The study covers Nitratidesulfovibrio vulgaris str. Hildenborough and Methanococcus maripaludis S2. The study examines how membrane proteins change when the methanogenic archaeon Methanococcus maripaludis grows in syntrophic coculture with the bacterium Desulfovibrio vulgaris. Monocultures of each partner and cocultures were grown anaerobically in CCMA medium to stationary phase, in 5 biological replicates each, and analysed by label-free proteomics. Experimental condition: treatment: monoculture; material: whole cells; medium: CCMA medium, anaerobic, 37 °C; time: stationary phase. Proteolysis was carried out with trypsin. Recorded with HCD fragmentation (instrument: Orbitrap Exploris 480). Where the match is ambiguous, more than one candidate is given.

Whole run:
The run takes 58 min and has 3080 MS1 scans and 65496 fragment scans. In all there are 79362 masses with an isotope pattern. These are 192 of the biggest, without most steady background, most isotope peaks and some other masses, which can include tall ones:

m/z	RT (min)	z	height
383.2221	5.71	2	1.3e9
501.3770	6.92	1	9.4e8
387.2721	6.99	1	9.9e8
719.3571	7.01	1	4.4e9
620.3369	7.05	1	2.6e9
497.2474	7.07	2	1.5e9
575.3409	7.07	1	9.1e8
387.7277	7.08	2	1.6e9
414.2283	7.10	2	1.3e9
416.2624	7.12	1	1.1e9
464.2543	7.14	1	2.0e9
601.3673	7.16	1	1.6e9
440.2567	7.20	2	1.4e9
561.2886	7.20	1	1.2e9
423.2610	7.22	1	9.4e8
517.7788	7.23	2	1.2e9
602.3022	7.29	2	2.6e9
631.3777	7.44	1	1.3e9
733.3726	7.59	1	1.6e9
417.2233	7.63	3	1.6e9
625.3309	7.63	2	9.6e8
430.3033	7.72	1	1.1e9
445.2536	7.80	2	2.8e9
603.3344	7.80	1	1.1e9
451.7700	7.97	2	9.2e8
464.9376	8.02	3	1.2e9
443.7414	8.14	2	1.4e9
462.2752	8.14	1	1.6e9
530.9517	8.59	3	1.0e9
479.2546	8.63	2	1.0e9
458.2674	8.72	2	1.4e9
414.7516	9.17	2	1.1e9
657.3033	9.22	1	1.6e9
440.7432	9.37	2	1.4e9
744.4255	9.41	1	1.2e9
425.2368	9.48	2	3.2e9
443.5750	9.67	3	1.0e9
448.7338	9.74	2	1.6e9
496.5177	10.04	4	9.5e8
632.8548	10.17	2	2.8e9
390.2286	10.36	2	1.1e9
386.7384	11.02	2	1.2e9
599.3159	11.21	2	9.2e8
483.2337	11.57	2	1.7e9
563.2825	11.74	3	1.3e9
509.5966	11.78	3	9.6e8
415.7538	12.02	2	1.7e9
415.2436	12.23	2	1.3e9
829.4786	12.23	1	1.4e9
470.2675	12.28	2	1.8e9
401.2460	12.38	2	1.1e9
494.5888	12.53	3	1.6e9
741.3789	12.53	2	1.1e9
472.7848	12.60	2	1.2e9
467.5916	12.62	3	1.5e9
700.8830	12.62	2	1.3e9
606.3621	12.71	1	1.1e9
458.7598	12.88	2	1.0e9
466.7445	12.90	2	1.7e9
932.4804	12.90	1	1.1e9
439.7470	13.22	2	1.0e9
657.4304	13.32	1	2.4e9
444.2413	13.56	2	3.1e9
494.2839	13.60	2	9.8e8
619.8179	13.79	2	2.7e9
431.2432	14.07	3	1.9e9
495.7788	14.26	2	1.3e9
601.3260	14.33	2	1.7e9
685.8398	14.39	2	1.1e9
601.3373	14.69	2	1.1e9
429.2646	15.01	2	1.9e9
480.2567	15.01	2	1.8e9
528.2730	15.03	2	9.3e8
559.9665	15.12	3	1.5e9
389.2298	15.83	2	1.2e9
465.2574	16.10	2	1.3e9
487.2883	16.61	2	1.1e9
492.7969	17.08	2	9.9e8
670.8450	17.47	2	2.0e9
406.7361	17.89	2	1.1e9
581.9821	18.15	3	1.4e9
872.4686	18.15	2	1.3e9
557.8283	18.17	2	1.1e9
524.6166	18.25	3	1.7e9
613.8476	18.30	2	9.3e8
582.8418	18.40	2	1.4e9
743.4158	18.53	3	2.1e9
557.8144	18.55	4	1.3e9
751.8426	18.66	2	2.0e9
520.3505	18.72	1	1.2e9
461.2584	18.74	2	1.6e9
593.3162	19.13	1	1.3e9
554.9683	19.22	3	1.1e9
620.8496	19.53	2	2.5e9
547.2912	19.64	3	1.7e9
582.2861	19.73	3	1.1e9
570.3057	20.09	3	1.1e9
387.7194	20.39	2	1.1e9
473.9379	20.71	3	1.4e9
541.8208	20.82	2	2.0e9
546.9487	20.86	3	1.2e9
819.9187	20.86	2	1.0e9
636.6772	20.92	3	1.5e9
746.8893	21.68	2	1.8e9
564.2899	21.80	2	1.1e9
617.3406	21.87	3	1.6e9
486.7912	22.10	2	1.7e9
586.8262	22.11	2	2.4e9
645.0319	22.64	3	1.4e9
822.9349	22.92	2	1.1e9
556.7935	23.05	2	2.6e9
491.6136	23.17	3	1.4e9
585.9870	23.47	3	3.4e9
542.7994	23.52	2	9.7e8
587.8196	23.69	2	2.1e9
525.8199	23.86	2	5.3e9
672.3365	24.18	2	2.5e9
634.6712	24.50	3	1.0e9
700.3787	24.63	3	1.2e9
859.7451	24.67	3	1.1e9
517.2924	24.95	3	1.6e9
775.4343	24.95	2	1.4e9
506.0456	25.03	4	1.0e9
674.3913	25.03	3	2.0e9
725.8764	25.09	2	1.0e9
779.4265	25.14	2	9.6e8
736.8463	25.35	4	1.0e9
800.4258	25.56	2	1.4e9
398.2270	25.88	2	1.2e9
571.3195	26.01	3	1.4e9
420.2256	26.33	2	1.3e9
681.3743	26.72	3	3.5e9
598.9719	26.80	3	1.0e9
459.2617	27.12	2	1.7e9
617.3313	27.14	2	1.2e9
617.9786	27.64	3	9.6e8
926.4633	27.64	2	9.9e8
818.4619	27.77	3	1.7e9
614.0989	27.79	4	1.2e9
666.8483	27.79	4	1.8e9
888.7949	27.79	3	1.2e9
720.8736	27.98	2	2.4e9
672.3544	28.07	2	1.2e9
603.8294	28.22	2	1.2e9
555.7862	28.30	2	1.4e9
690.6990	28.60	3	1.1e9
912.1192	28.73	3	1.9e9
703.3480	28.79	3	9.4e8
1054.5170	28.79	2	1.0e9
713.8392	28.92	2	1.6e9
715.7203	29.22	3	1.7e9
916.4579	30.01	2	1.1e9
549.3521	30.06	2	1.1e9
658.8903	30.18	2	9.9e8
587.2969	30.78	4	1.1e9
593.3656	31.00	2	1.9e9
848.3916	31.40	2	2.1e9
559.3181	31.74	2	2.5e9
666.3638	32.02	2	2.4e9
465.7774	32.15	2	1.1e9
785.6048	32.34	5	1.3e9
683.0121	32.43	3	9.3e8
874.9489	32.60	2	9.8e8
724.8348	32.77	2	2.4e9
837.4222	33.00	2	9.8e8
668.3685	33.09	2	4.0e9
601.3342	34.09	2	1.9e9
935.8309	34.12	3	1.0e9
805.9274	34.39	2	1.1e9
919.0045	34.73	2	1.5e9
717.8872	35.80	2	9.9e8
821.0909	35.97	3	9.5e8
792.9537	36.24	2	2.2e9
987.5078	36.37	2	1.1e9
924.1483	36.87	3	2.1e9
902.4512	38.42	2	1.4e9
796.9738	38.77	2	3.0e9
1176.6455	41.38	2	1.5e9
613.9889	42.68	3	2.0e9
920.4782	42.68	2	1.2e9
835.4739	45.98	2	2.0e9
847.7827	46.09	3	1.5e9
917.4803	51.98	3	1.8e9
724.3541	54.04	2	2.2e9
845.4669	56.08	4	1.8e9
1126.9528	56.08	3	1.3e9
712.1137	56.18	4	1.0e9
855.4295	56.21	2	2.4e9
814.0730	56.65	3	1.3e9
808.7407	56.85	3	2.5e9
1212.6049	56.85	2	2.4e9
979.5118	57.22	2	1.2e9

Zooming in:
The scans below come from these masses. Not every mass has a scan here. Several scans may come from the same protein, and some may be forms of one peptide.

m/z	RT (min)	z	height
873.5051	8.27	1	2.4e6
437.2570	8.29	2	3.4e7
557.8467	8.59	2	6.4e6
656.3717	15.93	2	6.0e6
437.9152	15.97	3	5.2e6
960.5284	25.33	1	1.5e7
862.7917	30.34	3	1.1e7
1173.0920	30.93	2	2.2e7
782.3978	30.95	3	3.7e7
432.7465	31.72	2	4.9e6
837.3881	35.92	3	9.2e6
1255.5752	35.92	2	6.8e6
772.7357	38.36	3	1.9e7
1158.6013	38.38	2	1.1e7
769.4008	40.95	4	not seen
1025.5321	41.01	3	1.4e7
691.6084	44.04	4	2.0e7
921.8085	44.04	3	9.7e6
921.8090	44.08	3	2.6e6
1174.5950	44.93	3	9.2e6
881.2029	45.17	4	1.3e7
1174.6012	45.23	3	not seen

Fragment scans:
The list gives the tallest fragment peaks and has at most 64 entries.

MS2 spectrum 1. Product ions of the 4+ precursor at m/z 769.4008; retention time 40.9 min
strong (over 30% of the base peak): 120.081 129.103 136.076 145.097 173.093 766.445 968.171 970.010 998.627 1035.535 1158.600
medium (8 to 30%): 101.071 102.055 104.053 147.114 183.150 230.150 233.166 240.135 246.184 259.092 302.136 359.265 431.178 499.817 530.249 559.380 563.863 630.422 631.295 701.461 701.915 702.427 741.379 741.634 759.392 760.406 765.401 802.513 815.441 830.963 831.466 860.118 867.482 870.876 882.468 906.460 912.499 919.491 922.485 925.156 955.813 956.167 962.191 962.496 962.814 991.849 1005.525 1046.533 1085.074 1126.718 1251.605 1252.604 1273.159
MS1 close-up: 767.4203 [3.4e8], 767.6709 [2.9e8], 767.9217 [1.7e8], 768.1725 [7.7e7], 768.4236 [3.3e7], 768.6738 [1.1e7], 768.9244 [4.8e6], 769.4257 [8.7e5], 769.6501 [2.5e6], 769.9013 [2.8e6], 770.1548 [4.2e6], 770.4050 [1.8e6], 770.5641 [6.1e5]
Fragment annotation: 147.114 is y1, 246.184 is y2, 359.265 is y3, 559.380 is y5, 630.422 is y6, 701.461 is y7, 802.513 is y8, 998.627 is y10, 499.817 is y10 2+, 1126.718 is y11, 563.863 is y11 2+, 701.915 is y13 2+, 766.445 is y14 2+, 830.963 is y15 2+, 912.499 is y16 2+, 970.010 is y17 2+, 1035.535 is y18 2+, 1085.074 is y19 2+, 1158.600 is y20 2+, 815.441 is y21 3+, 1273.159 is y22 2+, 925.156 is y24 3+, 968.171 is y25 3+, 991.849 is y26 3+, 173.093 is b2, 302.136 is b3, 431.178 is b4, 530.249 is b5, 631.295 is b6, 759.392 is b7, 906.460 is b8, 1005.525 is b9, 1251.605 is b11, 129.103 is y1-H2O, 741.379 is b7-H2O, 145.097 is a2, 230.150 is internal-TK, 259.092 is internal-EE, 102.055 is imm. E, 104.053 is imm. M, 120.081 is imm. F, 136.076 is imm. Y, 831.466 is y15 2+ 13C, 1252.604 is b11 13C
Top hit: TAEEVTKFVMDYEEFEKPVTAATVLVK
Est. probability: 0.99
Other contenders: nothing close

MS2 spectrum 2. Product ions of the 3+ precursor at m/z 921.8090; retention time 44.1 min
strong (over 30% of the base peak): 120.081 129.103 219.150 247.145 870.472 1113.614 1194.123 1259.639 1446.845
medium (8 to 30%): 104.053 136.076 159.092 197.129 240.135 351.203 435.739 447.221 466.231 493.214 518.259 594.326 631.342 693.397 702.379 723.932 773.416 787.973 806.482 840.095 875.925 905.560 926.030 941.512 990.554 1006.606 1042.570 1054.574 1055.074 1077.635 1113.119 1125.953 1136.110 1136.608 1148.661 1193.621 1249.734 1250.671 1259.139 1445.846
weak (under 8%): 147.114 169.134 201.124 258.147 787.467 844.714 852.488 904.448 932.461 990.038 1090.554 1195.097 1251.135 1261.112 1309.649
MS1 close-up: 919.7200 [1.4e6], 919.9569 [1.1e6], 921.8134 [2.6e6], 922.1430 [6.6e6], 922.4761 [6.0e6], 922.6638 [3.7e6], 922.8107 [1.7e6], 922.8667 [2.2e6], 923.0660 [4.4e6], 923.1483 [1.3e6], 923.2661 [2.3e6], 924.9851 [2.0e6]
Fragment annotation: 147.114 is y1, 351.203 is y3, 466.231 is y4, 594.326 is y5, 693.397 is y6, 806.482 is y7, 905.560 is y8, 1006.606 is y9, 1077.635 is y10, 1148.661 is y11, 1249.734 is y12, 1445.846 is y14, 787.467 is y15 2+, 990.038 is y18 2+, 1054.574 is y19 2+, 1136.110 is y20 2+, 1193.621 is y21 2+, 1259.139 is y22 2+, 247.145 is b2, 493.214 is b4, 129.103 is y1-H2O, 219.150 is a2, 169.134 is internal-PV-CO, 197.129 is internal-PV, 201.124 is internal-VT, 240.135 is internal-EK-H2O, 258.147 is internal-EK, 104.053 is imm. M, 120.081 is imm. F, 136.076 is imm. Y, 787.973 is y15 2+ 13C, 1055.074 is y19 2+ 13C, 1136.608 is y20 2+ 13C, 1446.845 is y14 13C
Top hit: FVMDYEEFEKPVTAATVLVKDGFK
Est. probability: 0.99
Other contenders: nothing close

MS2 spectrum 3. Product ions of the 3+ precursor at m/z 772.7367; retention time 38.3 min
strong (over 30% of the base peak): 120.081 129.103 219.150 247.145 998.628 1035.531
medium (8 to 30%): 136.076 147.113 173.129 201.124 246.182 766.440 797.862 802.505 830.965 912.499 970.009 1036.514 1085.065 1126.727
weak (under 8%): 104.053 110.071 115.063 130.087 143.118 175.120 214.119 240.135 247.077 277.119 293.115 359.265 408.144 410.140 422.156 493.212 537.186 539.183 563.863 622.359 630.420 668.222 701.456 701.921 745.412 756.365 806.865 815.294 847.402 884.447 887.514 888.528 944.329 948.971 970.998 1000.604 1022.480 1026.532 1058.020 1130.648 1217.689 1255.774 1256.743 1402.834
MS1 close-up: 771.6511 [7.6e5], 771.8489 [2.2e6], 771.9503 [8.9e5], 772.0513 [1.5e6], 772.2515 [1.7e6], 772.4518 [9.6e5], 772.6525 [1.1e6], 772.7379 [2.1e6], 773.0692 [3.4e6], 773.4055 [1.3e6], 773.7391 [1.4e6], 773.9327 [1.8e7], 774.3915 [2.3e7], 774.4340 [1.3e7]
Against scan 2, the neutral mass is about 447.22 Da lighter. The peaks in common include scan 2's b2, b4 and y1. Moved by the same mass: that scan's y6 to 246.182 (y2 here), y7 to 359.265 (y3 here), y10 to 630.420 (y6 here), y11 to 701.456 (y7 here), y12 to 802.505 (y8 here).
Fragment annotation: 147.113 is y1, 246.182 is y2, 359.265 is y3, 630.420 is y6, 701.456 is y7, 802.505 is y8, 998.628 is y10, 1126.727 is y11, 563.863 is y11 2+, 1255.774 is y12, 1402.834 is y13, 701.921 is y13 2+, 766.440 is y14 2+, 830.965 is y15 2+, 912.499 is y16 2+, 970.009 is y17 2+, 1035.531 is y18 2+, 1085.065 is y19 2+, 247.145 is b2, 493.212 is b4, 129.103 is y1-H2O, 130.087 is y1-NH3, 1026.532 is y18-H2O 2+, 219.150 is a2, 173.129 is internal-VT-CO, 201.124 is internal-VT, 247.077 is internal-MD, 277.119 is internal-EF, 293.115 is internal-YE, 408.144 is internal-DYE, 410.140 is internal-MDY, 422.156 is internal-YEE, 537.186 is internal-DYEE, 539.183 is internal-MDYE, 104.053 is imm. M, 120.081 is imm. F, 136.076 is imm. Y
Top hit: FVMDYEEFEKPVTAATVLVK
Est. probability: 0.99
Other contenders: nothing close

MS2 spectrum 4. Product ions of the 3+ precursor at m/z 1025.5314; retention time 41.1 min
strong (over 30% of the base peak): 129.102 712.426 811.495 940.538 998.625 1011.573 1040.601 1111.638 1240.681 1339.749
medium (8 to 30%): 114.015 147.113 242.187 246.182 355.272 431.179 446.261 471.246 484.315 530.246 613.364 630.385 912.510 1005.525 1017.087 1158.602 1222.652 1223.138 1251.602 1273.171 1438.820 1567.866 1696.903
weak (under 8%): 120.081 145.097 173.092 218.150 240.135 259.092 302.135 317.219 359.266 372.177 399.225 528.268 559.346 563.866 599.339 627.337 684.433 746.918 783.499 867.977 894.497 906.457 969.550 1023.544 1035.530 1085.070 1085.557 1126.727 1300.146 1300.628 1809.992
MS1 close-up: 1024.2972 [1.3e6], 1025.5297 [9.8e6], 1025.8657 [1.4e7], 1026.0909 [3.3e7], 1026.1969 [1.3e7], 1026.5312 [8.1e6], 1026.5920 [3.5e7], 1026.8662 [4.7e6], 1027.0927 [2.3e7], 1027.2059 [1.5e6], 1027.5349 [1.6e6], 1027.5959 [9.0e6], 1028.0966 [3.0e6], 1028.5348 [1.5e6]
Same neutral mass as scan 1, in a different charge state and at about the same time. Recurring here: scan 1's y3, y10, y11, y11 2+, y18 2+, y19 2+, y20 2+ and y22 2+.
Fragment annotation: 147.113 is y1, 246.182 is y2, 359.266 is y3, 998.625 is y10, 1126.727 is y11, 563.866 is y11 2+, 1035.530 is y18 2+, 1085.070 is y19 2+, 1158.602 is y20 2+, 1222.652 is y21 2+, 1273.171 is y22 2+, 173.092 is b2, 302.135 is b3, 431.179 is b4, 530.246 is b5, 906.457 is b8, 1005.525 is b9, 1251.602 is b11, 129.102 is y1-H2O, 684.433 is y7-NH3, 1300.628 is b23-NH3 2+, 145.097 is a2, 120.081 is imm. F
Top hit: TAEEVTKFVMDYEEFEKPVTAATVLVK
Est. probability: 0.99
Other contenders: nothing close
Looks chimeric with: LKIEEVVEAPEAIALEVAK, charge 2, m/z 1026.09; its peaks: 218.150 is y2, 242.187 is b2, 317.219 is y3, 355.272 is b3, 446.261 is y4, 484.315 is b4, 559.346 is y5, 630.385 is y6, 712.426 is b6, 811.495 is b7, 940.538 is b8, 1011.573 is b9, 1040.601 is y10, 1111.638 is y11, 1240.681 is y12, 1339.749 is y13, 1438.820 is y14, 1567.866 is y15, 1696.903 is y16, 1809.992 is y17

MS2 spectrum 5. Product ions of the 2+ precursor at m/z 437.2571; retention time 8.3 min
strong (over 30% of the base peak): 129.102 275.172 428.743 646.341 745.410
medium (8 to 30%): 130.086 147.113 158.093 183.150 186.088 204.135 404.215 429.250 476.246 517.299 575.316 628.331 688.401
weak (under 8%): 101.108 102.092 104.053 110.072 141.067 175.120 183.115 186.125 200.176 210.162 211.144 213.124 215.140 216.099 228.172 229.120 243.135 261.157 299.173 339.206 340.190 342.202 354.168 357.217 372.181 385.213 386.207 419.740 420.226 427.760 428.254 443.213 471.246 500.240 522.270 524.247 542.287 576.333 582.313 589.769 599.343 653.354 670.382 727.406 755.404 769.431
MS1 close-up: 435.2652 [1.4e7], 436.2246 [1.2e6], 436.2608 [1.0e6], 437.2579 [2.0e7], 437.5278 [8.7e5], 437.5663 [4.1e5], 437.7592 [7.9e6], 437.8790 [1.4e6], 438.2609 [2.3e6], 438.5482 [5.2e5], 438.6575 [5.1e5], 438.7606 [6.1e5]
Fragment annotation: 147.113 is y1, 204.135 is y2, 275.172 is y3, 404.215 is y4, 517.299 is y5, 646.341 is y6, 745.410 is y7, 228.172 is b2, 357.217 is b3, 599.343 is b5, 670.382 is b6, 727.406 is b7, 129.102 is y1-H2O, 130.086 is y1-NH3, 186.125 is y2-H2O, 386.207 is y4-H2O, 628.331 is y6-H2O, 210.162 is b2-H2O, 211.144 is b2-NH3, 339.206 is b3-H2O, 340.190 is b3-NH3, 582.313 is b5-NH3, 653.354 is b6-NH3, 101.108 is a1, 200.176 is a2, 428.254 is p-H2O 2+, 428.743 is p-NH3 2+, 215.140 is internal-EL-CO, 229.120 is internal-VE, 243.135 is internal-EL, 342.202 is internal-VEL, 443.213 is internal-ELEA, 471.246 is internal-VELE
Top hit: KVELEAGK
Est. probability: 0.99
Other contenders: nothing close

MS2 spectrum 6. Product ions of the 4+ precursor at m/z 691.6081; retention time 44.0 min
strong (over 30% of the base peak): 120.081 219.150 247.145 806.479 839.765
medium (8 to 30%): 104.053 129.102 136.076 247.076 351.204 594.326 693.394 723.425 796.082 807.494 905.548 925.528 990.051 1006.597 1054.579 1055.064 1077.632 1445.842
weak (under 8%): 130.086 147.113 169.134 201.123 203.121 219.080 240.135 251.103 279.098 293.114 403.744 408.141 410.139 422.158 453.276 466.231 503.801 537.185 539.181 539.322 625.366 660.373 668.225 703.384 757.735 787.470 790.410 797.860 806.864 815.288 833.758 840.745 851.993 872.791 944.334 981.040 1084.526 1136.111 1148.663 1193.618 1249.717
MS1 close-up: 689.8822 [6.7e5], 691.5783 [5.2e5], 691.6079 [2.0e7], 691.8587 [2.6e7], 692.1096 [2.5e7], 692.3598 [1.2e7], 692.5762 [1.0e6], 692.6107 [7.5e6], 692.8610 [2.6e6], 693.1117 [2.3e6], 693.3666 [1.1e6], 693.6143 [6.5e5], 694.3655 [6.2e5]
Same neutral mass as scan 2, at another charge and at about the same time. Recurring here: scan 2's y11, y12, y14, y15 2+, y18 2+, y19 2+, y20 2+ and y21 2+.
Fragment annotation: 147.113 is y1, 351.204 is y3, 466.231 is y4, 594.326 is y5, 693.394 is y6, 806.479 is y7, 403.744 is y7 2+, 905.548 is y8, 453.276 is y8 2+, 1006.597 is y9, 503.801 is y9 2+, 1077.632 is y10, 539.322 is y10 2+, 1148.663 is y11, 1249.717 is y12, 625.366 is y12 2+, 1445.842 is y14, 723.425 is y14 2+, 787.470 is y15 2+, 851.993 is y16 2+, 925.528 is y17 2+, 990.051 is y18 2+, 660.373 is y18 3+, 1054.579 is y19 2+, 703.384 is y19 3+, 1136.111 is y20 2+, 757.735 is y20 3+, 1193.618 is y21 2+, 796.082 is y21 3+, 839.765 is y22 3+, 872.791 is y23 3+, 247.145 is b2, 129.102 is y1-H2O, 130.086 is y1-NH3, 981.040 is y18-H2O 2+, 219.150 is a2, 201.123 is internal-VT, 219.080 is internal-MD-CO, 247.076 is internal-MD, 251.103 is internal-DY-CO, 279.098 is internal-DY, 293.114 is internal-YE, 408.141 is internal-DYE, 410.139 is internal-MDY, 422.158 is internal-YEE, 537.185 is internal-DYEE, 539.181 is internal-MDYE, 104.053 is imm. M, 120.081 is imm. F, 136.076 is imm. Y
Top hit: FVMDYEEFEKPVTAATVLVKDGFK
Est. probability: 0.99
Other contenders: nothing close

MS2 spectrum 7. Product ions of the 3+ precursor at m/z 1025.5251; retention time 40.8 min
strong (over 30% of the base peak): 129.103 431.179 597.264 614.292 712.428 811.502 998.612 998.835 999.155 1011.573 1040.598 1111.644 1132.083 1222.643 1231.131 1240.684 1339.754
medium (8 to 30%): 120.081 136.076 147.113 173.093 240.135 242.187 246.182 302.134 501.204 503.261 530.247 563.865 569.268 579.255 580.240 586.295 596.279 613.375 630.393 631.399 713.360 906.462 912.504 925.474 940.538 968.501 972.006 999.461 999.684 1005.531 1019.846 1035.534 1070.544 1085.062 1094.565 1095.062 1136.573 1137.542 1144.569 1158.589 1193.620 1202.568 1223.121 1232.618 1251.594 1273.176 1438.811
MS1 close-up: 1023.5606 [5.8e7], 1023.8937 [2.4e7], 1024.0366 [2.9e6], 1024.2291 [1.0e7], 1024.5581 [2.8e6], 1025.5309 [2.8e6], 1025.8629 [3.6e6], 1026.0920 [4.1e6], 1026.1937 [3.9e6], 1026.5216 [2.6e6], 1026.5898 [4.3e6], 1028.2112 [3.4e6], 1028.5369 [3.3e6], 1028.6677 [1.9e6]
Same precursor as scan 4 and at about the same time. The peaks in common include that scan's y2, y10, y11 2+, y18 2+, y19 2+, y20 2+, y21 2+ and y22 2+.
Fragment annotation: 147.113 is y1, 246.182 is y2, 998.612 is y10, 563.865 is y11 2+, 912.504 is y16 2+, 1035.534 is y18 2+, 1085.062 is y19 2+, 1158.589 is y20 2+, 1222.643 is y21 2+, 1273.176 is y22 2+, 173.093 is b2, 302.134 is b3, 431.179 is b4, 530.247 is b5, 906.462 is b8, 1005.531 is b9, 503.261 is b9 2+, 1136.573 is b10, 1251.594 is b11, 129.103 is y1-H2O, 1019.846 is p-NH3 3+, 120.081 is imm. F, 136.076 is imm. Y
Top hit: TAEEVTKFVMDYEEFEKPVTAATVLVK
Est. probability: 0.99
Other contenders: nothing close
Looks chimeric with: LKIEEVVEAPEAIALEVAK, charge 2, m/z 1026.09; its peaks: 242.187 is b2, 712.428 is b6, 940.538 is b8, 1011.573 is b9, 1040.598 is y10, 1111.644 is y11, 1240.684 is y12, 1339.754 is y13, 1438.811 is y14

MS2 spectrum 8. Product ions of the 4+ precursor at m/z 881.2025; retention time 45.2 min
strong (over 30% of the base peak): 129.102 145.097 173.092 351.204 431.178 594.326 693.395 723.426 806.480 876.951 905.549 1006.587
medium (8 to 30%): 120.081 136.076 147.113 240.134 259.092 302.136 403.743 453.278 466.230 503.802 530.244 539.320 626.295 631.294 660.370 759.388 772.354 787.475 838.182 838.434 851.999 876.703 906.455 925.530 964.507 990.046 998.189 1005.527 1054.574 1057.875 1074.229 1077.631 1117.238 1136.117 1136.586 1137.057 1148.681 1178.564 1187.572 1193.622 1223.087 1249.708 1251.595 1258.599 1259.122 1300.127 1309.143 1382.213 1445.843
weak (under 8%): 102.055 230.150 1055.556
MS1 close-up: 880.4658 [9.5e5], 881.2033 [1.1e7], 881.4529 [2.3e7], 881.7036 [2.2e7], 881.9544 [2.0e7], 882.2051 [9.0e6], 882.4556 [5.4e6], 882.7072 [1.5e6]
Relative to scan 1, the neutral mass is about 447.21 Da heavier. The peaks in common include scan 1's b4, b5, b6, b7, b8, b9, b11 and y1. Shifted by that mass: scan 1's y2 to 693.395 (y6 here), y3 to 806.480 (y7 here), y5 to 1006.587 (y9 here), y6 to 1077.631 (y10 here), y7 to 1148.681 (y11 here).
Fragment annotation: 147.113 is y1, 351.204 is y3, 466.230 is y4, 594.326 is y5, 693.395 is y6, 806.480 is y7, 403.743 is y7 2+, 905.549 is y8, 453.278 is y8 2+, 1006.587 is y9, 503.802 is y9 2+, 1077.631 is y10, 539.320 is y10 2+, 1148.681 is y11, 1249.708 is y12, 1445.843 is y14, 723.426 is y14 2+, 787.475 is y15 2+, 851.999 is y16 2+, 925.530 is y17 2+, 990.046 is y18 2+, 660.370 is y18 3+, 1054.574 is y19 2+, 1136.117 is y20 2+, 1193.622 is y21 2+, 1259.122 is y22 2+, 1382.213 is y24 2+, 964.507 is y25 3+, 998.189 is y26 3+, 1074.229 is y28 3+, 1117.238 is y29 3+, 838.182 is y29 4+, 173.092 is b2, 302.136 is b3, 431.178 is b4, 530.244 is b5, 631.294 is b6, 759.388 is b7, 906.455 is b8, 1005.527 is b9, 1136.586 is b10, 1251.595 is b11, 626.295 is b11 2+, 772.354 is b13 2+, 1137.057 is b19 2+, 1187.572 is b20 2+, 1223.087 is b21 2+, 1258.599 is b22 2+, 1309.143 is b23 2+, 1057.875 is b28 3+, 129.102 is y1-H2O, 1178.564 is b20-H2O 2+, 1300.127 is b23-H2O 2+, 145.097 is a2, 876.703 is p-H2O 4+, 876.951 is p-NH3 4+, 230.150 is internal-TK, 259.092 is internal-EE, 102.055 is imm. E, 120.081 is imm. F, 136.076 is imm. Y, 838.434 is y29 4+ 13C
Top hit: TAEEVTKFVMDYEEFEKPVTAATVLVKDGFK
Est. probability: 0.99
Other contenders: nothing close

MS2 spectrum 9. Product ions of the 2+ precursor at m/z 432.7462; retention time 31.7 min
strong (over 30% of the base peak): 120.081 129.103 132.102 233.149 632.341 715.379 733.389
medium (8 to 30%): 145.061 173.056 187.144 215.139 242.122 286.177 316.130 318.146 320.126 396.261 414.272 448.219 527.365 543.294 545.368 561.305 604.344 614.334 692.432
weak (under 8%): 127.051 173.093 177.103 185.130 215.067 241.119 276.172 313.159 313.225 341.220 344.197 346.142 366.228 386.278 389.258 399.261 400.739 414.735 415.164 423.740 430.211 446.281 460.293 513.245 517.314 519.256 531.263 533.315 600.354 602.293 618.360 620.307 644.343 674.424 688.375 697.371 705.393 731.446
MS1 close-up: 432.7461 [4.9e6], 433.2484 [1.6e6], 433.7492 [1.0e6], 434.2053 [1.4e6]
Fragment annotation: 132.102 is y1, 233.149 is y2, 545.368 is y5, 692.432 is y6, 173.056 is b2, 320.126 is b3, 448.219 is b4, 561.305 is b5, 632.341 is b6, 733.389 is b7, 215.139 is y2-H2O, 286.177 is y3-H2O, 399.261 is y4-H2O, 674.424 is y6-H2O, 731.446 is y7-H2O, 366.228 is y7-H2O 2+, 430.211 is b4-H2O, 543.294 is b5-H2O, 614.334 is b6-H2O, 715.379 is b7-H2O, 145.061 is a2, 604.344 is a6, 705.393 is a7, 423.740 is p-H2O 2+, 173.093 is internal-AT, 185.130 is internal-LA, 276.172 is internal-FK, 313.225 is internal-KLA, 389.258 is internal-FKL, 414.272 is internal-KLAT, 460.293 is internal-FKLA, 120.081 is imm. F
Top hit: DGFKLATI
Est. probability: 0.75
Other contenders: DGFKLATL - 0.25
The I/L forms fit the peaks equally well.

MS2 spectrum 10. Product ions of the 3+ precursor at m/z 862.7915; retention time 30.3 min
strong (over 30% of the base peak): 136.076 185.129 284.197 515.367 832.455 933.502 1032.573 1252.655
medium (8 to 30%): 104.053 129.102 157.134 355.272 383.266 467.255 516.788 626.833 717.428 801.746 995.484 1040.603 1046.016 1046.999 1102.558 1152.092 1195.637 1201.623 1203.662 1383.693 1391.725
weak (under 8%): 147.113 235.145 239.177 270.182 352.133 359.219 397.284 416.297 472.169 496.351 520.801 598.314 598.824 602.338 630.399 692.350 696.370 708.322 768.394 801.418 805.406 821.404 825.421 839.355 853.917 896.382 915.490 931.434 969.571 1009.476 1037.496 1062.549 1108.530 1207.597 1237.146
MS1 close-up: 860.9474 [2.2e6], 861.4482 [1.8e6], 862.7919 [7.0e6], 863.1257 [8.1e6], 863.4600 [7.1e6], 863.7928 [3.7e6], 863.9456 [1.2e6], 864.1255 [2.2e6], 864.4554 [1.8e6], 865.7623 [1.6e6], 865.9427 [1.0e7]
Fragment annotation: 147.113 is y1, 416.297 is y3, 515.367 is y4, 630.399 is y5, 717.428 is y6, 359.219 is y6 2+, 832.455 is y7, 933.502 is y8, 467.255 is y8 2+, 1032.573 is y9, 516.788 is y9 2+, 1195.637 is y10, 598.314 is y10 2+, 1252.655 is y11, 626.833 is y11 2+, 1383.693 is y12, 692.350 is y12 2+, 931.434 is y16 2+, 995.484 is y17 2+, 1046.016 is y18 2+, 1102.558 is y19 2+, 1152.092 is y20 2+, 768.394 is y20 3+, 1201.623 is y21 2+, 801.418 is y21 3+, 1237.146 is y22 2+, 185.129 is b2, 284.197 is b3, 383.266 is b4, 496.351 is b5, 969.571 is b9, 1040.603 is b10, 520.801 is b10 2+, 1203.662 is b11, 602.338 is b11 2+, 1391.725 is b13, 696.370 is b13 2+, 129.102 is y1-H2O, 915.490 is y8-H2O, 1037.496 is y18-NH3 2+, 157.134 is a2, 355.272 is a4, 270.182 is internal-AVV, 352.133 is internal-YMG, 104.053 is imm. M, 136.076 is imm. Y, 801.746 is y21 3+ 13C
Top hit: IAVVITKDEAYMGYVTDSDVRIK
Est. probability: 0.99
Other contenders: nothing close

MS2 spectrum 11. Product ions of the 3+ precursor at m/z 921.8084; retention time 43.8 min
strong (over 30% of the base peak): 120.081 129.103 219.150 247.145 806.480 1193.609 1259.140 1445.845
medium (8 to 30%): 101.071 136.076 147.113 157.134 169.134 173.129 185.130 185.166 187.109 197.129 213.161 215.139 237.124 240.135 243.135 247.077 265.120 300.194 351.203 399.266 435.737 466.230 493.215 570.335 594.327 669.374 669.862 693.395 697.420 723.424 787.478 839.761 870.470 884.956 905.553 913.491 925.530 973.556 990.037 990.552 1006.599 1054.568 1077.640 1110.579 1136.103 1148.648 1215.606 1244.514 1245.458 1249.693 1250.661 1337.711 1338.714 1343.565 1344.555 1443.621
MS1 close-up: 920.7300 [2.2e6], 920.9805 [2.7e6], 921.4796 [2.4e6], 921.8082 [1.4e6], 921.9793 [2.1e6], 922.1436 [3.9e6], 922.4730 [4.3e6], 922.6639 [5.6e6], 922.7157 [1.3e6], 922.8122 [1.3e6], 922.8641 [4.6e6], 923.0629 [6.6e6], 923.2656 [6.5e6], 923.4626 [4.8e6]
Same neutral mass as scan 6, in a different charge state and at about the same time. Shared peaks include that scan's y14 2+, y15 2+, y17 2+, y18 2+, y19 2+, y20 2+, y21 2+ and y22 3+.
Fragment annotation: 147.113 is y1, 351.203 is y3, 466.230 is y4, 594.327 is y5, 693.395 is y6, 806.480 is y7, 905.553 is y8, 1006.599 is y9, 1077.640 is y10, 1445.845 is y14, 723.424 is y14 2+, 787.478 is y15 2+, 925.530 is y17 2+, 990.037 is y18 2+, 1054.568 is y19 2+, 1136.103 is y20 2+, 1193.609 is y21 2+, 1259.140 is y22 2+, 839.761 is y22 3+, 247.145 is b2, 493.215 is b4, 129.103 is y1-H2O, 219.150 is a2, 169.134 is internal-PV-CO, 185.166 is internal-VL-CO, 197.129 is internal-PV, 213.161 is internal-VL, 247.077 is internal-MD, 120.081 is imm. F, 136.076 is imm. Y
Top hit: FVMDYEEFEKPVTAATVLVKDGFK
Est. probability: 0.99
Other contenders: nothing close

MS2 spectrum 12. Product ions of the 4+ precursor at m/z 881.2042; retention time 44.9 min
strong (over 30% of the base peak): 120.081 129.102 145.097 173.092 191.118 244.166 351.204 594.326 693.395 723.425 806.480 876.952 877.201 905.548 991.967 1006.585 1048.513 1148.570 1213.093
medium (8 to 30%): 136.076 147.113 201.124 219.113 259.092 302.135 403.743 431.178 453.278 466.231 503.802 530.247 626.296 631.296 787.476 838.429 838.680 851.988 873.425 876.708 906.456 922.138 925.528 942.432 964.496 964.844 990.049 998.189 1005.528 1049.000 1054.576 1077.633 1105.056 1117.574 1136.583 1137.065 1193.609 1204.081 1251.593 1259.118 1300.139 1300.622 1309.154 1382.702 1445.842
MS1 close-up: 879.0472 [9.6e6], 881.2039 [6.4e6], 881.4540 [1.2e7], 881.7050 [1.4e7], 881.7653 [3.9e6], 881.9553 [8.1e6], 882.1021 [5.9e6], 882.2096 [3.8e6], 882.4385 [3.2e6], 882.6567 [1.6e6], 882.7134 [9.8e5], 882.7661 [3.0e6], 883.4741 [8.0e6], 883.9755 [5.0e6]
The same precursor as scan 8 and at about the same time. Recurring here: that scan's y15 2+, y16 2+, y17 2+, y18 2+, y19 2+, y21 2+, y25 3+ and y26 3+.
Fragment annotation: 147.113 is y1, 351.204 is y3, 466.231 is y4, 594.326 is y5, 693.395 is y6, 806.480 is y7, 403.743 is y7 2+, 905.548 is y8, 453.278 is y8 2+, 503.802 is y9 2+, 1077.633 is y10, 1445.842 is y14, 723.425 is y14 2+, 787.476 is y15 2+, 851.988 is y16 2+, 925.528 is y17 2+, 990.049 is y18 2+, 1054.576 is y19 2+, 1193.609 is y21 2+, 964.496 is y25 3+, 998.189 is y26 3+, 173.092 is b2, 302.135 is b3, 431.178 is b4, 530.247 is b5, 631.296 is b6, 906.456 is b8, 1005.528 is b9, 1251.593 is b11, 626.296 is b11 2+, 129.102 is y1-H2O, 1300.622 is b23-NH3 2+, 145.097 is a2, 876.952 is p-NH3 4+, 201.124 is internal-VT, 259.092 is internal-EE, 120.081 is imm. F, 136.076 is imm. Y, 877.201 is p-NH3 4+ 13C
Top hit: TAEEVTKFVMDYEEFEKPVTAATVLVKDGFK
Est. probability: 0.99
Other contenders: nothing close

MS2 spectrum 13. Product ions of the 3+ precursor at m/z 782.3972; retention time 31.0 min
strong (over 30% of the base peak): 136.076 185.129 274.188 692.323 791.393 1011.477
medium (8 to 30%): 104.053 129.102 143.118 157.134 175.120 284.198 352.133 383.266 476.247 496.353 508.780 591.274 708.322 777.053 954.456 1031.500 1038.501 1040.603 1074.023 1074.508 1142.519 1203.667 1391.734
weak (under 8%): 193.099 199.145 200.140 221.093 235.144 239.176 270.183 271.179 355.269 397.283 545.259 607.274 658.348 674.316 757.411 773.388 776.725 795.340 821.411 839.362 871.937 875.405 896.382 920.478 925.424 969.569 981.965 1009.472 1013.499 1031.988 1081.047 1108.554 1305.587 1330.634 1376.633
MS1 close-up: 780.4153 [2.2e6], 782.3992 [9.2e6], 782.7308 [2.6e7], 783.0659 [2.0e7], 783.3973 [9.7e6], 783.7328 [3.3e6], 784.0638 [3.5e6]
Against scan 10, the neutral mass is about 241.18 Da lighter. Recurring here: scan 10's b2, b3, b4, b5, b9, b10, b11 and b13. Shifted by that mass: that scan's y3 to 175.120 (y1 here), y4 to 274.188 (y2 here), y6 to 476.247 (y4 here), y7 to 591.274 (y5 here), y8 to 692.323 (y6 here).
Fragment annotation: 175.120 is y1, 274.188 is y2, 476.247 is y4, 591.274 is y5, 692.323 is y6, 791.393 is y7, 954.456 is y8, 1011.477 is y9, 1142.519 is y10, 1305.587 is y11, 1376.633 is y12, 925.424 is y16 2+, 981.965 is y17 2+, 1031.500 is y18 2+, 185.129 is b2, 284.198 is b3, 383.266 is b4, 496.353 is b5, 969.569 is b9, 1040.603 is b10, 1203.667 is b11, 1391.734 is b13, 674.316 is y6-H2O, 773.388 is y7-H2O, 157.134 is a2, 355.269 is a4, 776.725 is p-NH3 3+, 193.099 is internal-GY-CO, 199.145 is internal-VV, 221.093 is internal-GY, 270.183 is internal-AVV, 352.133 is internal-YMG, 104.053 is imm. M, 136.076 is imm. Y, 777.053 is p-NH3 3+ 13C
Top hit: IAVVITKDEAYMGYVTDSDVR
Est. probability: 0.99
Other contenders: nothing close

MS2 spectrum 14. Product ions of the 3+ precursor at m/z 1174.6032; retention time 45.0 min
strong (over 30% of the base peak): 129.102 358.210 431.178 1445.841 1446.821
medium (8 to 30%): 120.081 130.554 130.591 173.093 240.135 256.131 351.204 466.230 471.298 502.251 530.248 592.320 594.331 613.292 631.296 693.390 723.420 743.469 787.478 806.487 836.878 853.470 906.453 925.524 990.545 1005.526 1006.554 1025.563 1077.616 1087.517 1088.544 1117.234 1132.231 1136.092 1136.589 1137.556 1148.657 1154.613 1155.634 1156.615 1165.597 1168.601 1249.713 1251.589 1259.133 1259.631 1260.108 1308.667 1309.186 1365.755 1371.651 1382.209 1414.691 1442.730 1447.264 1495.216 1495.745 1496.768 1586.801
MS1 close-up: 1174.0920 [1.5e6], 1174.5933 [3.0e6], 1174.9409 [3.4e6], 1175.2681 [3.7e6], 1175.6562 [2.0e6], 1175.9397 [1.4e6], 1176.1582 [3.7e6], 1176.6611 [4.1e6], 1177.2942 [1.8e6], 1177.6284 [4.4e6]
The same neutral mass as scan 12, in a different charge state and at about the same time. Shared peaks include scan 12's y5, y6, y7, y10, y14, y14 2+, y15 2+ and y17 2+.
Fragment annotation: 351.204 is y3, 466.230 is y4, 594.331 is y5, 693.390 is y6, 806.487 is y7, 1077.616 is y10, 1148.657 is y11, 1249.713 is y12, 1445.841 is y14, 723.420 is y14 2+, 787.478 is y15 2+, 925.524 is y17 2+, 1136.092 is y20 2+, 1259.133 is y22 2+, 1308.667 is y23 2+, 1382.209 is y24 2+, 1496.768 is y26 2+, 1117.234 is y29 3+, 173.093 is b2, 431.178 is b4, 530.248 is b5, 631.296 is b6, 906.453 is b8, 1005.526 is b9, 1251.589 is b11, 836.878 is b14 2+, 1087.517 is b18 2+, 129.102 is y1-H2O, 613.292 is b6-H2O, 502.251 is a5, 1168.601 is p-H2O 3+, 120.081 is imm. F, 1136.589 is y20 2+ 13C, 1259.631 is y22 2+ 13C
Top hit: TAEEVTKFVMDYEEFEKPVTAATVLVKDGFK
Est. probability: 0.99
Other contenders: nothing close

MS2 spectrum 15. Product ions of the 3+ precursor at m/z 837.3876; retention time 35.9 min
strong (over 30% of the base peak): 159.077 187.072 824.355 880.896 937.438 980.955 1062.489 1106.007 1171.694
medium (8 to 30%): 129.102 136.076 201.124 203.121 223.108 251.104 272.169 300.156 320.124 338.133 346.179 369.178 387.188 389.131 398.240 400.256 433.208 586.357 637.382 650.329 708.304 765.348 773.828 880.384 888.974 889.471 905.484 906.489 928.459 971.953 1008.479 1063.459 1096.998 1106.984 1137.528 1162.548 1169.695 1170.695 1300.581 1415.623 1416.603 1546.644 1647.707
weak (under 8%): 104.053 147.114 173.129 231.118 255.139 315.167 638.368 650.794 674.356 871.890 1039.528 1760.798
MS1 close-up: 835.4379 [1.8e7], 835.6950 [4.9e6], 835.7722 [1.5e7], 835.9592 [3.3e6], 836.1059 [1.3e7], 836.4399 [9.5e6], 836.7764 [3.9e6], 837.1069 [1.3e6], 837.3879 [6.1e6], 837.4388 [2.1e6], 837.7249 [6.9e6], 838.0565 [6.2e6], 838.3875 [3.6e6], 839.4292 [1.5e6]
Fragment annotation: 272.169 is y2, 650.329 is y5, 765.348 is y6, 880.384 is y7, 1008.479 is y8, 1137.528 is y9, 1300.581 is y10, 650.794 is y10 2+, 1415.623 is y11, 708.304 is y11 2+, 1546.644 is y12, 773.828 is y12 2+, 1647.707 is y13, 824.355 is y13 2+, 1760.798 is y14, 880.896 is y14 2+, 937.438 is y15 2+, 980.955 is y16 2+, 1062.489 is y17 2+, 1106.007 is y18 2+, 1162.548 is y19 2+, 187.072 is b2, 300.156 is b3, 387.188 is b4, 871.890 is y14-H2O 2+, 971.953 is y16-H2O 2+, 1096.998 is y18-H2O 2+, 369.178 is b4-H2O, 159.077 is a2, 173.129 is internal-LS-CO, 201.124 is internal-LS, 223.108 is internal-SY-CO, 251.104 is internal-SY, 320.124 is internal-SYS-H2O, 338.133 is internal-SYS, 346.179 is internal-LTM, 104.053 is imm. M, 136.076 is imm. Y
Top hit: DALSYSLLTMDYEKDDYNTPR
Est. probability: 0.99
Other contenders: nothing close

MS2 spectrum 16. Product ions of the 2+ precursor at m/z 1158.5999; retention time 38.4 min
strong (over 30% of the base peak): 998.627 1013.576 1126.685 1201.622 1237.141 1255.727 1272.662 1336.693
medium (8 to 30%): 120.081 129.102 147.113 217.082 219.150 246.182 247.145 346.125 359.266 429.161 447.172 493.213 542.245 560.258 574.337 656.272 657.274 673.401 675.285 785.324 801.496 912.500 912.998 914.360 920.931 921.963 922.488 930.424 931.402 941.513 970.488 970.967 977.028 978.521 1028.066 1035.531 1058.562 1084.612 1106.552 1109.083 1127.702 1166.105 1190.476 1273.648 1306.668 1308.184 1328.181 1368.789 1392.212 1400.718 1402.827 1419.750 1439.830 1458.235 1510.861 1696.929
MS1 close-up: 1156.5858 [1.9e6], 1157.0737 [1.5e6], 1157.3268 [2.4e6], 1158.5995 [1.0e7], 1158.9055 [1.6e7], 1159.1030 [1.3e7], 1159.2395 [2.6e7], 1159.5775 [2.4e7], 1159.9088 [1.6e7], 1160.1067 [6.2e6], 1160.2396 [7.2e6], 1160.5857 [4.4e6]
Same neutral mass as scan 3, in a different charge state and at about the same time. Recurring here: scan 3's b4, y1, y2, y3, y10, y13, y16 2+ and y18 2+.
Fragment annotation: 147.113 is y1, 246.182 is y2, 359.266 is y3, 998.627 is y10, 1402.827 is y13, 912.500 is y16 2+, 1035.531 is y18 2+, 247.145 is b2, 493.213 is b4, 656.272 is b5, 785.324 is b6, 914.360 is b7, 1190.476 is b9, 129.102 is y1-H2O, 920.931 is b16-H2O 2+, 219.150 is a2, 120.081 is imm. F, 912.998 is y16 2+ 13C
Top hit: FVMDYEEFEKPVTAATVLVK
Est. probability: 0.99
Other contenders: nothing close
Looks chimeric with: TDETLDQGAAAANTYANAGEAALEIPDKVATLNR, charge 3, m/z 1158.90; its peaks: 217.082 is b2, 346.125 is b3, 447.172 is b4, 560.258 is b5, 574.337 is y5, 673.401 is y6, 675.285 is b6, 801.496 is y7, 931.402 is b9, 1013.576 is y9, 1368.789 is y12, 1439.830 is y13, 1510.861 is y14, 1696.929 is y16

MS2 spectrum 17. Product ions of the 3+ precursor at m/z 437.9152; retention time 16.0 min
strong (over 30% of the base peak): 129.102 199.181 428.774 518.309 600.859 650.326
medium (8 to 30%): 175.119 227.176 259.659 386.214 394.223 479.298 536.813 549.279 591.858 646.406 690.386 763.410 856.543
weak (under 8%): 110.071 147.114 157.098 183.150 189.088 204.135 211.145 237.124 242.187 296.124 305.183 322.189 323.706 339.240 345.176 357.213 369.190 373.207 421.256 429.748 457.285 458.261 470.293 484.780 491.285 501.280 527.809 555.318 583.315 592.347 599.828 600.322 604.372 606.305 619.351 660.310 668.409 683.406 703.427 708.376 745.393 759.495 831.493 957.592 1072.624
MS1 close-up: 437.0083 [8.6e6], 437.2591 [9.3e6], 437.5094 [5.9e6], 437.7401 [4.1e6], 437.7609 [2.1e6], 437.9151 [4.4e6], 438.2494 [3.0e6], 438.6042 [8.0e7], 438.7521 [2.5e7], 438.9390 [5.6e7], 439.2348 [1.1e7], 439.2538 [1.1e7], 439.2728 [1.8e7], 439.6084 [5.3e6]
Fragment annotation: 147.114 is y1, 204.135 is y2, 305.183 is y3, 491.285 is y5, 604.372 is y6, 703.427 is y7, 831.493 is y8, 484.780 is y9 2+, 599.828 is y11 2+, 708.376 is b6, 583.315 is b11 2+, 129.102 is y1-H2O, 110.071 is imm. H
Top hit: ITEHQVISVTGK
Est. probability: 0.90
Other contenders: nothing close
Looks chimeric with: IKDTPIKPVFR, charge 3, m/z 438.60; its peaks: 175.119 is y1, 242.187 is b2, 322.189 is y2, 357.213 is b3, 421.256 is y3, 458.261 is b4, 518.309 is y4, 555.318 is b5, 646.406 is y5, 759.495 is y6, 856.543 is y7, 957.592 is y8, 1072.624 is y9

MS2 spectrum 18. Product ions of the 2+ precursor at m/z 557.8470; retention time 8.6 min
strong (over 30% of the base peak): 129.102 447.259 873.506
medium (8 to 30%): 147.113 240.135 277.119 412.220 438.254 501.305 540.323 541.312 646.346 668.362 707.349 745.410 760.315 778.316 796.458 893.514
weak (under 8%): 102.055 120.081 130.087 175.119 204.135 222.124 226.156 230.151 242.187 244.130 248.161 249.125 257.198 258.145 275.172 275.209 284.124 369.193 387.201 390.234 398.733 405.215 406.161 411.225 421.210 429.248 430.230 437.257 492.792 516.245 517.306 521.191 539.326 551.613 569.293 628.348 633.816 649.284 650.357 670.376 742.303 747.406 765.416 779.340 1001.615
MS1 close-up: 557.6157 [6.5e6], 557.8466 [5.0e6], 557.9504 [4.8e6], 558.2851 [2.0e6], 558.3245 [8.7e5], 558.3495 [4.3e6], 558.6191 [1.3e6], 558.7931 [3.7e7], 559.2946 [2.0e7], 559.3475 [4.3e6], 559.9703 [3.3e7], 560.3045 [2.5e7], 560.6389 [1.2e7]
Compared with scan 5, the neutral mass is about 241.18 Da heavier. The peaks in common include that scan's y1, y2, y3, y6 and y7.
Fragment annotation: 147.113 is y1, 204.135 is y2, 275.172 is y3, 646.346 is y6, 745.410 is y7, 873.506 is y8, 437.257 is y8 2+, 501.305 is y9 2+, 242.187 is b2, 129.102 is y1-H2O, 130.087 is y1-NH3, 258.145 is y3-NH3, 492.792 is y9-NH3 2+, 102.055 is imm. E
Top hit: IKKVELEAGK
Est. probability: 0.99
Other contenders: nothing close
Looks chimeric with: EKFEEDPKEKYTK, charge 3, m/z 557.61; its peaks: 248.161 is y2, 405.215 is b3, 411.225 is y3, 668.362 is y5, 796.458 is y6, 893.514 is y7

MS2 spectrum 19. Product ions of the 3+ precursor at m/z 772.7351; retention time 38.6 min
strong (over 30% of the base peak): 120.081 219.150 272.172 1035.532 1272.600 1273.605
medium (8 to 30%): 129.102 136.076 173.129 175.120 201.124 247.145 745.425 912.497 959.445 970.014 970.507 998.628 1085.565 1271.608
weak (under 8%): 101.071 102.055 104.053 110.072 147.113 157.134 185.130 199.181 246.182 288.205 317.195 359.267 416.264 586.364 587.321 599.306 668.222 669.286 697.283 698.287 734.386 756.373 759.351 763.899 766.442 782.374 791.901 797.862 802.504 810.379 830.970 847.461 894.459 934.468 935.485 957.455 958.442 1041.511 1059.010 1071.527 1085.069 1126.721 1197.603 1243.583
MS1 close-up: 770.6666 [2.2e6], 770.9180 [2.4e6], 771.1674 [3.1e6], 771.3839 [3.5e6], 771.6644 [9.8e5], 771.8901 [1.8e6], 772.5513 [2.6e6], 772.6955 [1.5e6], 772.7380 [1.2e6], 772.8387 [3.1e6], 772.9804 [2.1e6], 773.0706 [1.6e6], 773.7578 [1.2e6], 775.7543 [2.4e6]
The same neutral mass as scan 16, in a different charge state and at about the same time. Recurring here: that scan's b2, y1, y2, y3, y10, y16 2+ and y18 2+.
Fragment annotation: 147.113 is y1, 246.182 is y2, 359.267 is y3, 802.504 is y8, 998.628 is y10, 1126.721 is y11, 766.442 is y14 2+, 830.970 is y15 2+, 912.497 is y16 2+, 970.014 is y17 2+, 1035.532 is y18 2+, 1085.069 is y19 2+, 247.145 is b2, 129.102 is y1-H2O, 219.150 is a2, 102.055 is imm. E, 104.053 is imm. M, 120.081 is imm. F, 136.076 is imm. Y, 970.507 is y17 2+ 13C, 1085.565 is y19 2+ 13C
Top hit: FVMDYEEFEKPVTAATVLVK
Est. probability: 0.99
Other contenders: nothing close

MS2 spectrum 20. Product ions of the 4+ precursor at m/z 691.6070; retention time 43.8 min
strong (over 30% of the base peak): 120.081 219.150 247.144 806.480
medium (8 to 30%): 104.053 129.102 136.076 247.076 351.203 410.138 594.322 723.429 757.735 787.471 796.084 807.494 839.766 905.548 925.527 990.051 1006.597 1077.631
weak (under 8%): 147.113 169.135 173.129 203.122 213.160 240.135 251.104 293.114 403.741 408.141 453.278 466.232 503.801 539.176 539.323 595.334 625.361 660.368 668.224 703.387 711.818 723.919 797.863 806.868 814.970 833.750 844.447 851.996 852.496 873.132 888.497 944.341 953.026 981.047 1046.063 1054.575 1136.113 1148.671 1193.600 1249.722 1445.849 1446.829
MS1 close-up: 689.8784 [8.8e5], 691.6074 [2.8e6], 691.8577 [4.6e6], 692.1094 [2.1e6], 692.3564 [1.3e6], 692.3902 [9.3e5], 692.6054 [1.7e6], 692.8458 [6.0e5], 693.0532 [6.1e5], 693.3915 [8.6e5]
The same precursor as scan 6 and at about the same time. Shared peaks include that scan's y18 3+, y19 2+, y19 3+, y20 2+, y20 3+, y21 2+, y21 3+ and y22 3+.
Fragment annotation: 147.113 is y1, 351.203 is y3, 466.232 is y4, 594.322 is y5, 806.480 is y7, 403.741 is y7 2+, 905.548 is y8, 453.278 is y8 2+, 1006.597 is y9, 503.801 is y9 2+, 1077.631 is y10, 539.323 is y10 2+, 1148.671 is y11, 1249.722 is y12, 625.361 is y12 2+, 1445.849 is y14, 723.429 is y14 2+, 787.471 is y15 2+, 851.996 is y16 2+, 925.527 is y17 2+, 990.051 is y18 2+, 660.368 is y18 3+, 1054.575 is y19 2+, 703.387 is y19 3+, 1136.113 is y20 2+, 757.735 is y20 3+, 1193.600 is y21 2+, 796.084 is y21 3+, 839.766 is y22 3+, 247.144 is b2, 129.102 is y1-H2O, 981.047 is y18-H2O 2+, 1046.063 is y19-NH3 2+, 219.150 is a2, 213.160 is internal-VL, 247.076 is internal-MD, 293.114 is internal-YE, 408.141 is internal-DYE, 410.138 is internal-MDY, 104.053 is imm. M, 120.081 is imm. F, 136.076 is imm. Y, 852.496 is y16 2+ 13C
Top hit: FVMDYEEFEKPVTAATVLVKDGFK
Est. probability: 0.99
Other contenders: nothing close

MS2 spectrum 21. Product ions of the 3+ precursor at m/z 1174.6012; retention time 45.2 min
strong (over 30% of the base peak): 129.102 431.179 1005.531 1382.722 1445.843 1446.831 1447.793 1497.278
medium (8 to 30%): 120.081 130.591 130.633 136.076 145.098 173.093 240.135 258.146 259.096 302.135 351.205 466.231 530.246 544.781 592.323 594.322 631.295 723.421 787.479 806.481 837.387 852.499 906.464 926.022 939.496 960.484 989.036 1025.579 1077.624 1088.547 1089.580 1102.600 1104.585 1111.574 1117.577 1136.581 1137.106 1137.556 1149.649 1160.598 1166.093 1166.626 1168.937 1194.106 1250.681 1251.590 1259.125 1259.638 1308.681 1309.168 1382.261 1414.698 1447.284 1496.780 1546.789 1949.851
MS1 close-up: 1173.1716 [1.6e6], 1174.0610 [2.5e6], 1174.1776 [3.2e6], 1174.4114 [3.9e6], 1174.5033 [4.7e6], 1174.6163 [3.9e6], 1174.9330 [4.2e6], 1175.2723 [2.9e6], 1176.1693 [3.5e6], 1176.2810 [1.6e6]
The same neutral mass as scan 8, at another charge and at about the same time. The peaks in common include that scan's y4, y5, y7, y10, y14, y14 2+, y15 2+ and y22 2+.
Fragment annotation: 351.205 is y3, 466.231 is y4, 594.322 is y5, 806.481 is y7, 1077.624 is y10, 1445.843 is y14, 723.421 is y14 2+, 787.479 is y15 2+, 1259.125 is y22 2+, 1308.681 is y23 2+, 1496.780 is y26 2+, 173.093 is b2, 302.135 is b3, 431.179 is b4, 530.246 is b5, 631.295 is b6, 906.464 is b8, 1005.531 is b9, 1136.581 is b10, 1251.590 is b11, 129.102 is y1-H2O, 145.098 is a2, 1168.937 is p-NH3 3+, 120.081 is imm. F, 136.076 is imm. Y, 1259.638 is y22 2+ 13C, 1497.278 is y26 2+ 13C
Top hit: TAEEVTKFVMDYEEFEKPVTAATVLVKDGFK
Est. probability: 0.99
Other contenders: nothing close

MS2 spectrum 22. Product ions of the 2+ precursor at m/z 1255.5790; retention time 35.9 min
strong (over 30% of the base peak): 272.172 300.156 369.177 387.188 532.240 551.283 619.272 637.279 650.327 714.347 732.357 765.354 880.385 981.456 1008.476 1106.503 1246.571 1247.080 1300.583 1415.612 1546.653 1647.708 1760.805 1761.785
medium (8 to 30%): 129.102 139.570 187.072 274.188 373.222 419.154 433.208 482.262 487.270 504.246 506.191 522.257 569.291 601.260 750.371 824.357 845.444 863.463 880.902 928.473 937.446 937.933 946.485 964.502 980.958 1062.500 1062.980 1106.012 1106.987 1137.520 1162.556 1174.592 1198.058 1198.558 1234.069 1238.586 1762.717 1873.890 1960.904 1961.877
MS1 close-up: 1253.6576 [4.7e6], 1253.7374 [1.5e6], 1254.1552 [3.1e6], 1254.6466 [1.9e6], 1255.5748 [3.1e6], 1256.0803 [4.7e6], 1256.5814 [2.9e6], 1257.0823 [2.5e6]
Same neutral mass as scan 15, in a different charge state and at about the same time. Recurring here: scan 15's y13 2+, y14, y14 2+, y15 2+, y16 2+, y17 2+, y18 2+ and y19 2+.
Fragment annotation: 272.172 is y2, 373.222 is y3, 487.270 is y4, 650.327 is y5, 765.354 is y6, 880.385 is y7, 1008.476 is y8, 1137.520 is y9, 1300.583 is y10, 1415.612 is y11, 1546.653 is y12, 1647.708 is y13, 824.357 is y13 2+, 1760.805 is y14, 880.902 is y14 2+, 1873.890 is y15, 937.446 is y15 2+, 1960.904 is y16, 980.958 is y16 2+, 1062.500 is y17 2+, 1106.012 is y18 2+, 1162.556 is y19 2+, 1198.058 is y20 2+, 187.072 is b2, 300.156 is b3, 387.188 is b4, 637.279 is b6, 750.371 is b7, 863.463 is b8, 964.502 is b9, 369.177 is b4-H2O, 532.240 is b5-H2O, 619.272 is b6-H2O, 732.357 is b7-H2O, 845.444 is b8-H2O, 946.485 is b9-H2O, 1246.571 is p-H2O 2+, 1247.080 is p-NH3 2+, 981.456 is y16 2+ 13C, 1198.558 is y20 2+ 13C
Top hit: DALSYSLLTMDYEKDDYNTPR
Est. probability: 0.99
Other contenders: nothing close

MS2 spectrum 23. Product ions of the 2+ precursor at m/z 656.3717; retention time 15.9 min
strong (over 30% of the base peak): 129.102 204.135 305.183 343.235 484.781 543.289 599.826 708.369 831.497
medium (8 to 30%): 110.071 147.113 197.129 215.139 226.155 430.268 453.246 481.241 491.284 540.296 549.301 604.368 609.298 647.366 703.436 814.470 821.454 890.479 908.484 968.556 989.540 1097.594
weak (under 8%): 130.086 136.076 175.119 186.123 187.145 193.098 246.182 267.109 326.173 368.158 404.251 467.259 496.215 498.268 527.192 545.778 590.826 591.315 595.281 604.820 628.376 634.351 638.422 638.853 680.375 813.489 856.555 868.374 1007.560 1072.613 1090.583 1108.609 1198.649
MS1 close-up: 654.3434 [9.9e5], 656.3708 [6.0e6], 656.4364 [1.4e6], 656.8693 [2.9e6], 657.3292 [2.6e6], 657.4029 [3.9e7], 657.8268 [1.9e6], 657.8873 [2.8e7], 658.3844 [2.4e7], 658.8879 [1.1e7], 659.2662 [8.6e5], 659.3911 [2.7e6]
The same neutral mass as scan 17, in a different charge state and at about the same time. The peaks in common include scan 17's y2, y3, y5, y6, y7, y8, y9 2+ and y11 2+.
Fragment annotation: 147.113 is y1, 204.135 is y2, 305.183 is y3, 404.251 is y4, 491.284 is y5, 604.368 is y6, 703.436 is y7, 831.497 is y8, 968.556 is y9, 484.781 is y9 2+, 1097.594 is y10, 549.301 is y10 2+, 1198.649 is y11, 599.826 is y11 2+, 215.139 is b2, 481.241 is b4, 609.298 is b5, 708.369 is b6, 821.454 is b7, 908.484 is b8, 1007.560 is b9, 1108.609 is b10, 129.102 is y1-H2O, 130.086 is y1-NH3, 186.123 is y2-H2O, 813.489 is y8-H2O, 814.470 is y8-NH3, 540.296 is y10-H2O 2+, 590.826 is y11-H2O 2+, 591.315 is y11-NH3 2+, 197.129 is b2-H2O, 326.173 is b3-H2O, 890.479 is b8-H2O, 989.540 is b9-H2O, 1090.583 is b10-H2O, 187.145 is a2, 453.246 is a4, 680.375 is a6, 647.366 is p-H2O 2+, 267.109 is internal-EH, 368.158 is internal-TEH, 496.215 is internal-TEHQ, 110.071 is imm. H
Top hit: ITEHQVISVTGK
Est. probability: 0.99
Other contenders: nothing close

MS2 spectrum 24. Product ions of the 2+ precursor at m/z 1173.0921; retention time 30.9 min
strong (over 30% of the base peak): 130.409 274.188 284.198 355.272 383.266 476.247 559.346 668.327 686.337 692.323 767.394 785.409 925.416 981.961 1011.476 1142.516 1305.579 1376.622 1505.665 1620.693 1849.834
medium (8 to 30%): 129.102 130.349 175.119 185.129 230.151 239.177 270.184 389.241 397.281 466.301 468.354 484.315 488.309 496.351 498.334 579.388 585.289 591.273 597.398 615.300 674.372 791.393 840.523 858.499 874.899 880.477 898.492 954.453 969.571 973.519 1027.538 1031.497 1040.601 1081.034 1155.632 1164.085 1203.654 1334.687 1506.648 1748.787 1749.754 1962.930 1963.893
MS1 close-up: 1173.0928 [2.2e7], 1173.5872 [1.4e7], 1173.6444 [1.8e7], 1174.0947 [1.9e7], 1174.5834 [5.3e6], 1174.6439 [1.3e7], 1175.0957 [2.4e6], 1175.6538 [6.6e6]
Same neutral mass as scan 13, in a different charge state and at about the same time. Shared peaks include that scan's y8, y9, y10, y11, y12, y16 2+, y17 2+ and y18 2+.
Fragment annotation: 175.119 is y1, 274.188 is y2, 476.247 is y4, 591.273 is y5, 692.323 is y6, 791.393 is y7, 954.453 is y8, 1011.476 is y9, 1142.516 is y10, 1305.579 is y11, 1376.622 is y12, 1505.665 is y13, 1620.693 is y14, 1748.787 is y15, 874.899 is y15 2+, 1849.834 is y16, 925.416 is y16 2+, 1962.930 is y17, 981.961 is y17 2+, 1031.497 is y18 2+, 1081.034 is y19 2+, 185.129 is b2, 284.198 is b3, 383.266 is b4, 496.351 is b5, 597.398 is b6, 840.523 is b8, 969.571 is b9, 1040.601 is b10, 1203.654 is b11, 579.388 is b6-H2O, 355.272 is a4, 468.354 is a5, 1164.085 is p-H2O 2+, 230.151 is internal-TK, 270.184 is internal-AVV
Top hit: IAVVITKDEAYMGYVTDSDVR
Est. probability: 0.99
Other contenders: nothing close

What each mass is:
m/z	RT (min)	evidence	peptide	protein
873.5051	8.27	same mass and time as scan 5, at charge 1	KVELEAGK	purO
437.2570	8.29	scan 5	KVELEAGK	purO
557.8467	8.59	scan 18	IKKVELEAGK	purO
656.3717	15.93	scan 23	ITEHQVISVTGK	purO
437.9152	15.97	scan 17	ITEHQVISVTGK	purO
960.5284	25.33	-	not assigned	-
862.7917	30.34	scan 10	IAVVITKDEAYMGYVTDSDVRIK	purO
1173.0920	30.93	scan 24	IAVVITKDEAYMGYVTDSDVR	purO
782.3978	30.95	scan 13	IAVVITKDEAYMGYVTDSDVR	purO
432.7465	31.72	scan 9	DGFKLATI (I or L uncertain)	purO
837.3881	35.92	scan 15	DALSYSLLTMDYEKDDYNTPR	purO
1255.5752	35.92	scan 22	DALSYSLLTMDYEKDDYNTPR	purO
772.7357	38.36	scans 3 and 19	FVMDYEEFEKPVTAATVLVK	purO
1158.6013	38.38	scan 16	FVMDYEEFEKPVTAATVLVK	purO
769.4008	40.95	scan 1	TAEEVTKFVMDYEEFEKPVTAATVLVK	purO
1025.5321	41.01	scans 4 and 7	TAEEVTKFVMDYEEFEKPVTAATVLVK	purO
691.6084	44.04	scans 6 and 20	FVMDYEEFEKPVTAATVLVKDGFK	purO
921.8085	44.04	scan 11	FVMDYEEFEKPVTAATVLVKDGFK	purO
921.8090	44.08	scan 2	FVMDYEEFEKPVTAATVLVKDGFK	purO
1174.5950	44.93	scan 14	TAEEVTKFVMDYEEFEKPVTAATVLVKDGFK	purO
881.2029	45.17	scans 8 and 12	TAEEVTKFVMDYEEFEKPVTAATVLVKDGFK	purO
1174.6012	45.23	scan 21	TAEEVTKFVMDYEEFEKPVTAATVLVKDGFK	purO

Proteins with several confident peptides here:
- Scans 1, 2, 3, 4, 5, 6, 7, 8, 9, 10, 11, 12, 13, 14, 15, 16, 17, 18, 19, 20, 21, 22, 23 and 24: 11 peptides of IMP cyclohydrolase (purO, Q6LXN9). These scans cover residues 92-143 and 155-201 of its 201 residues.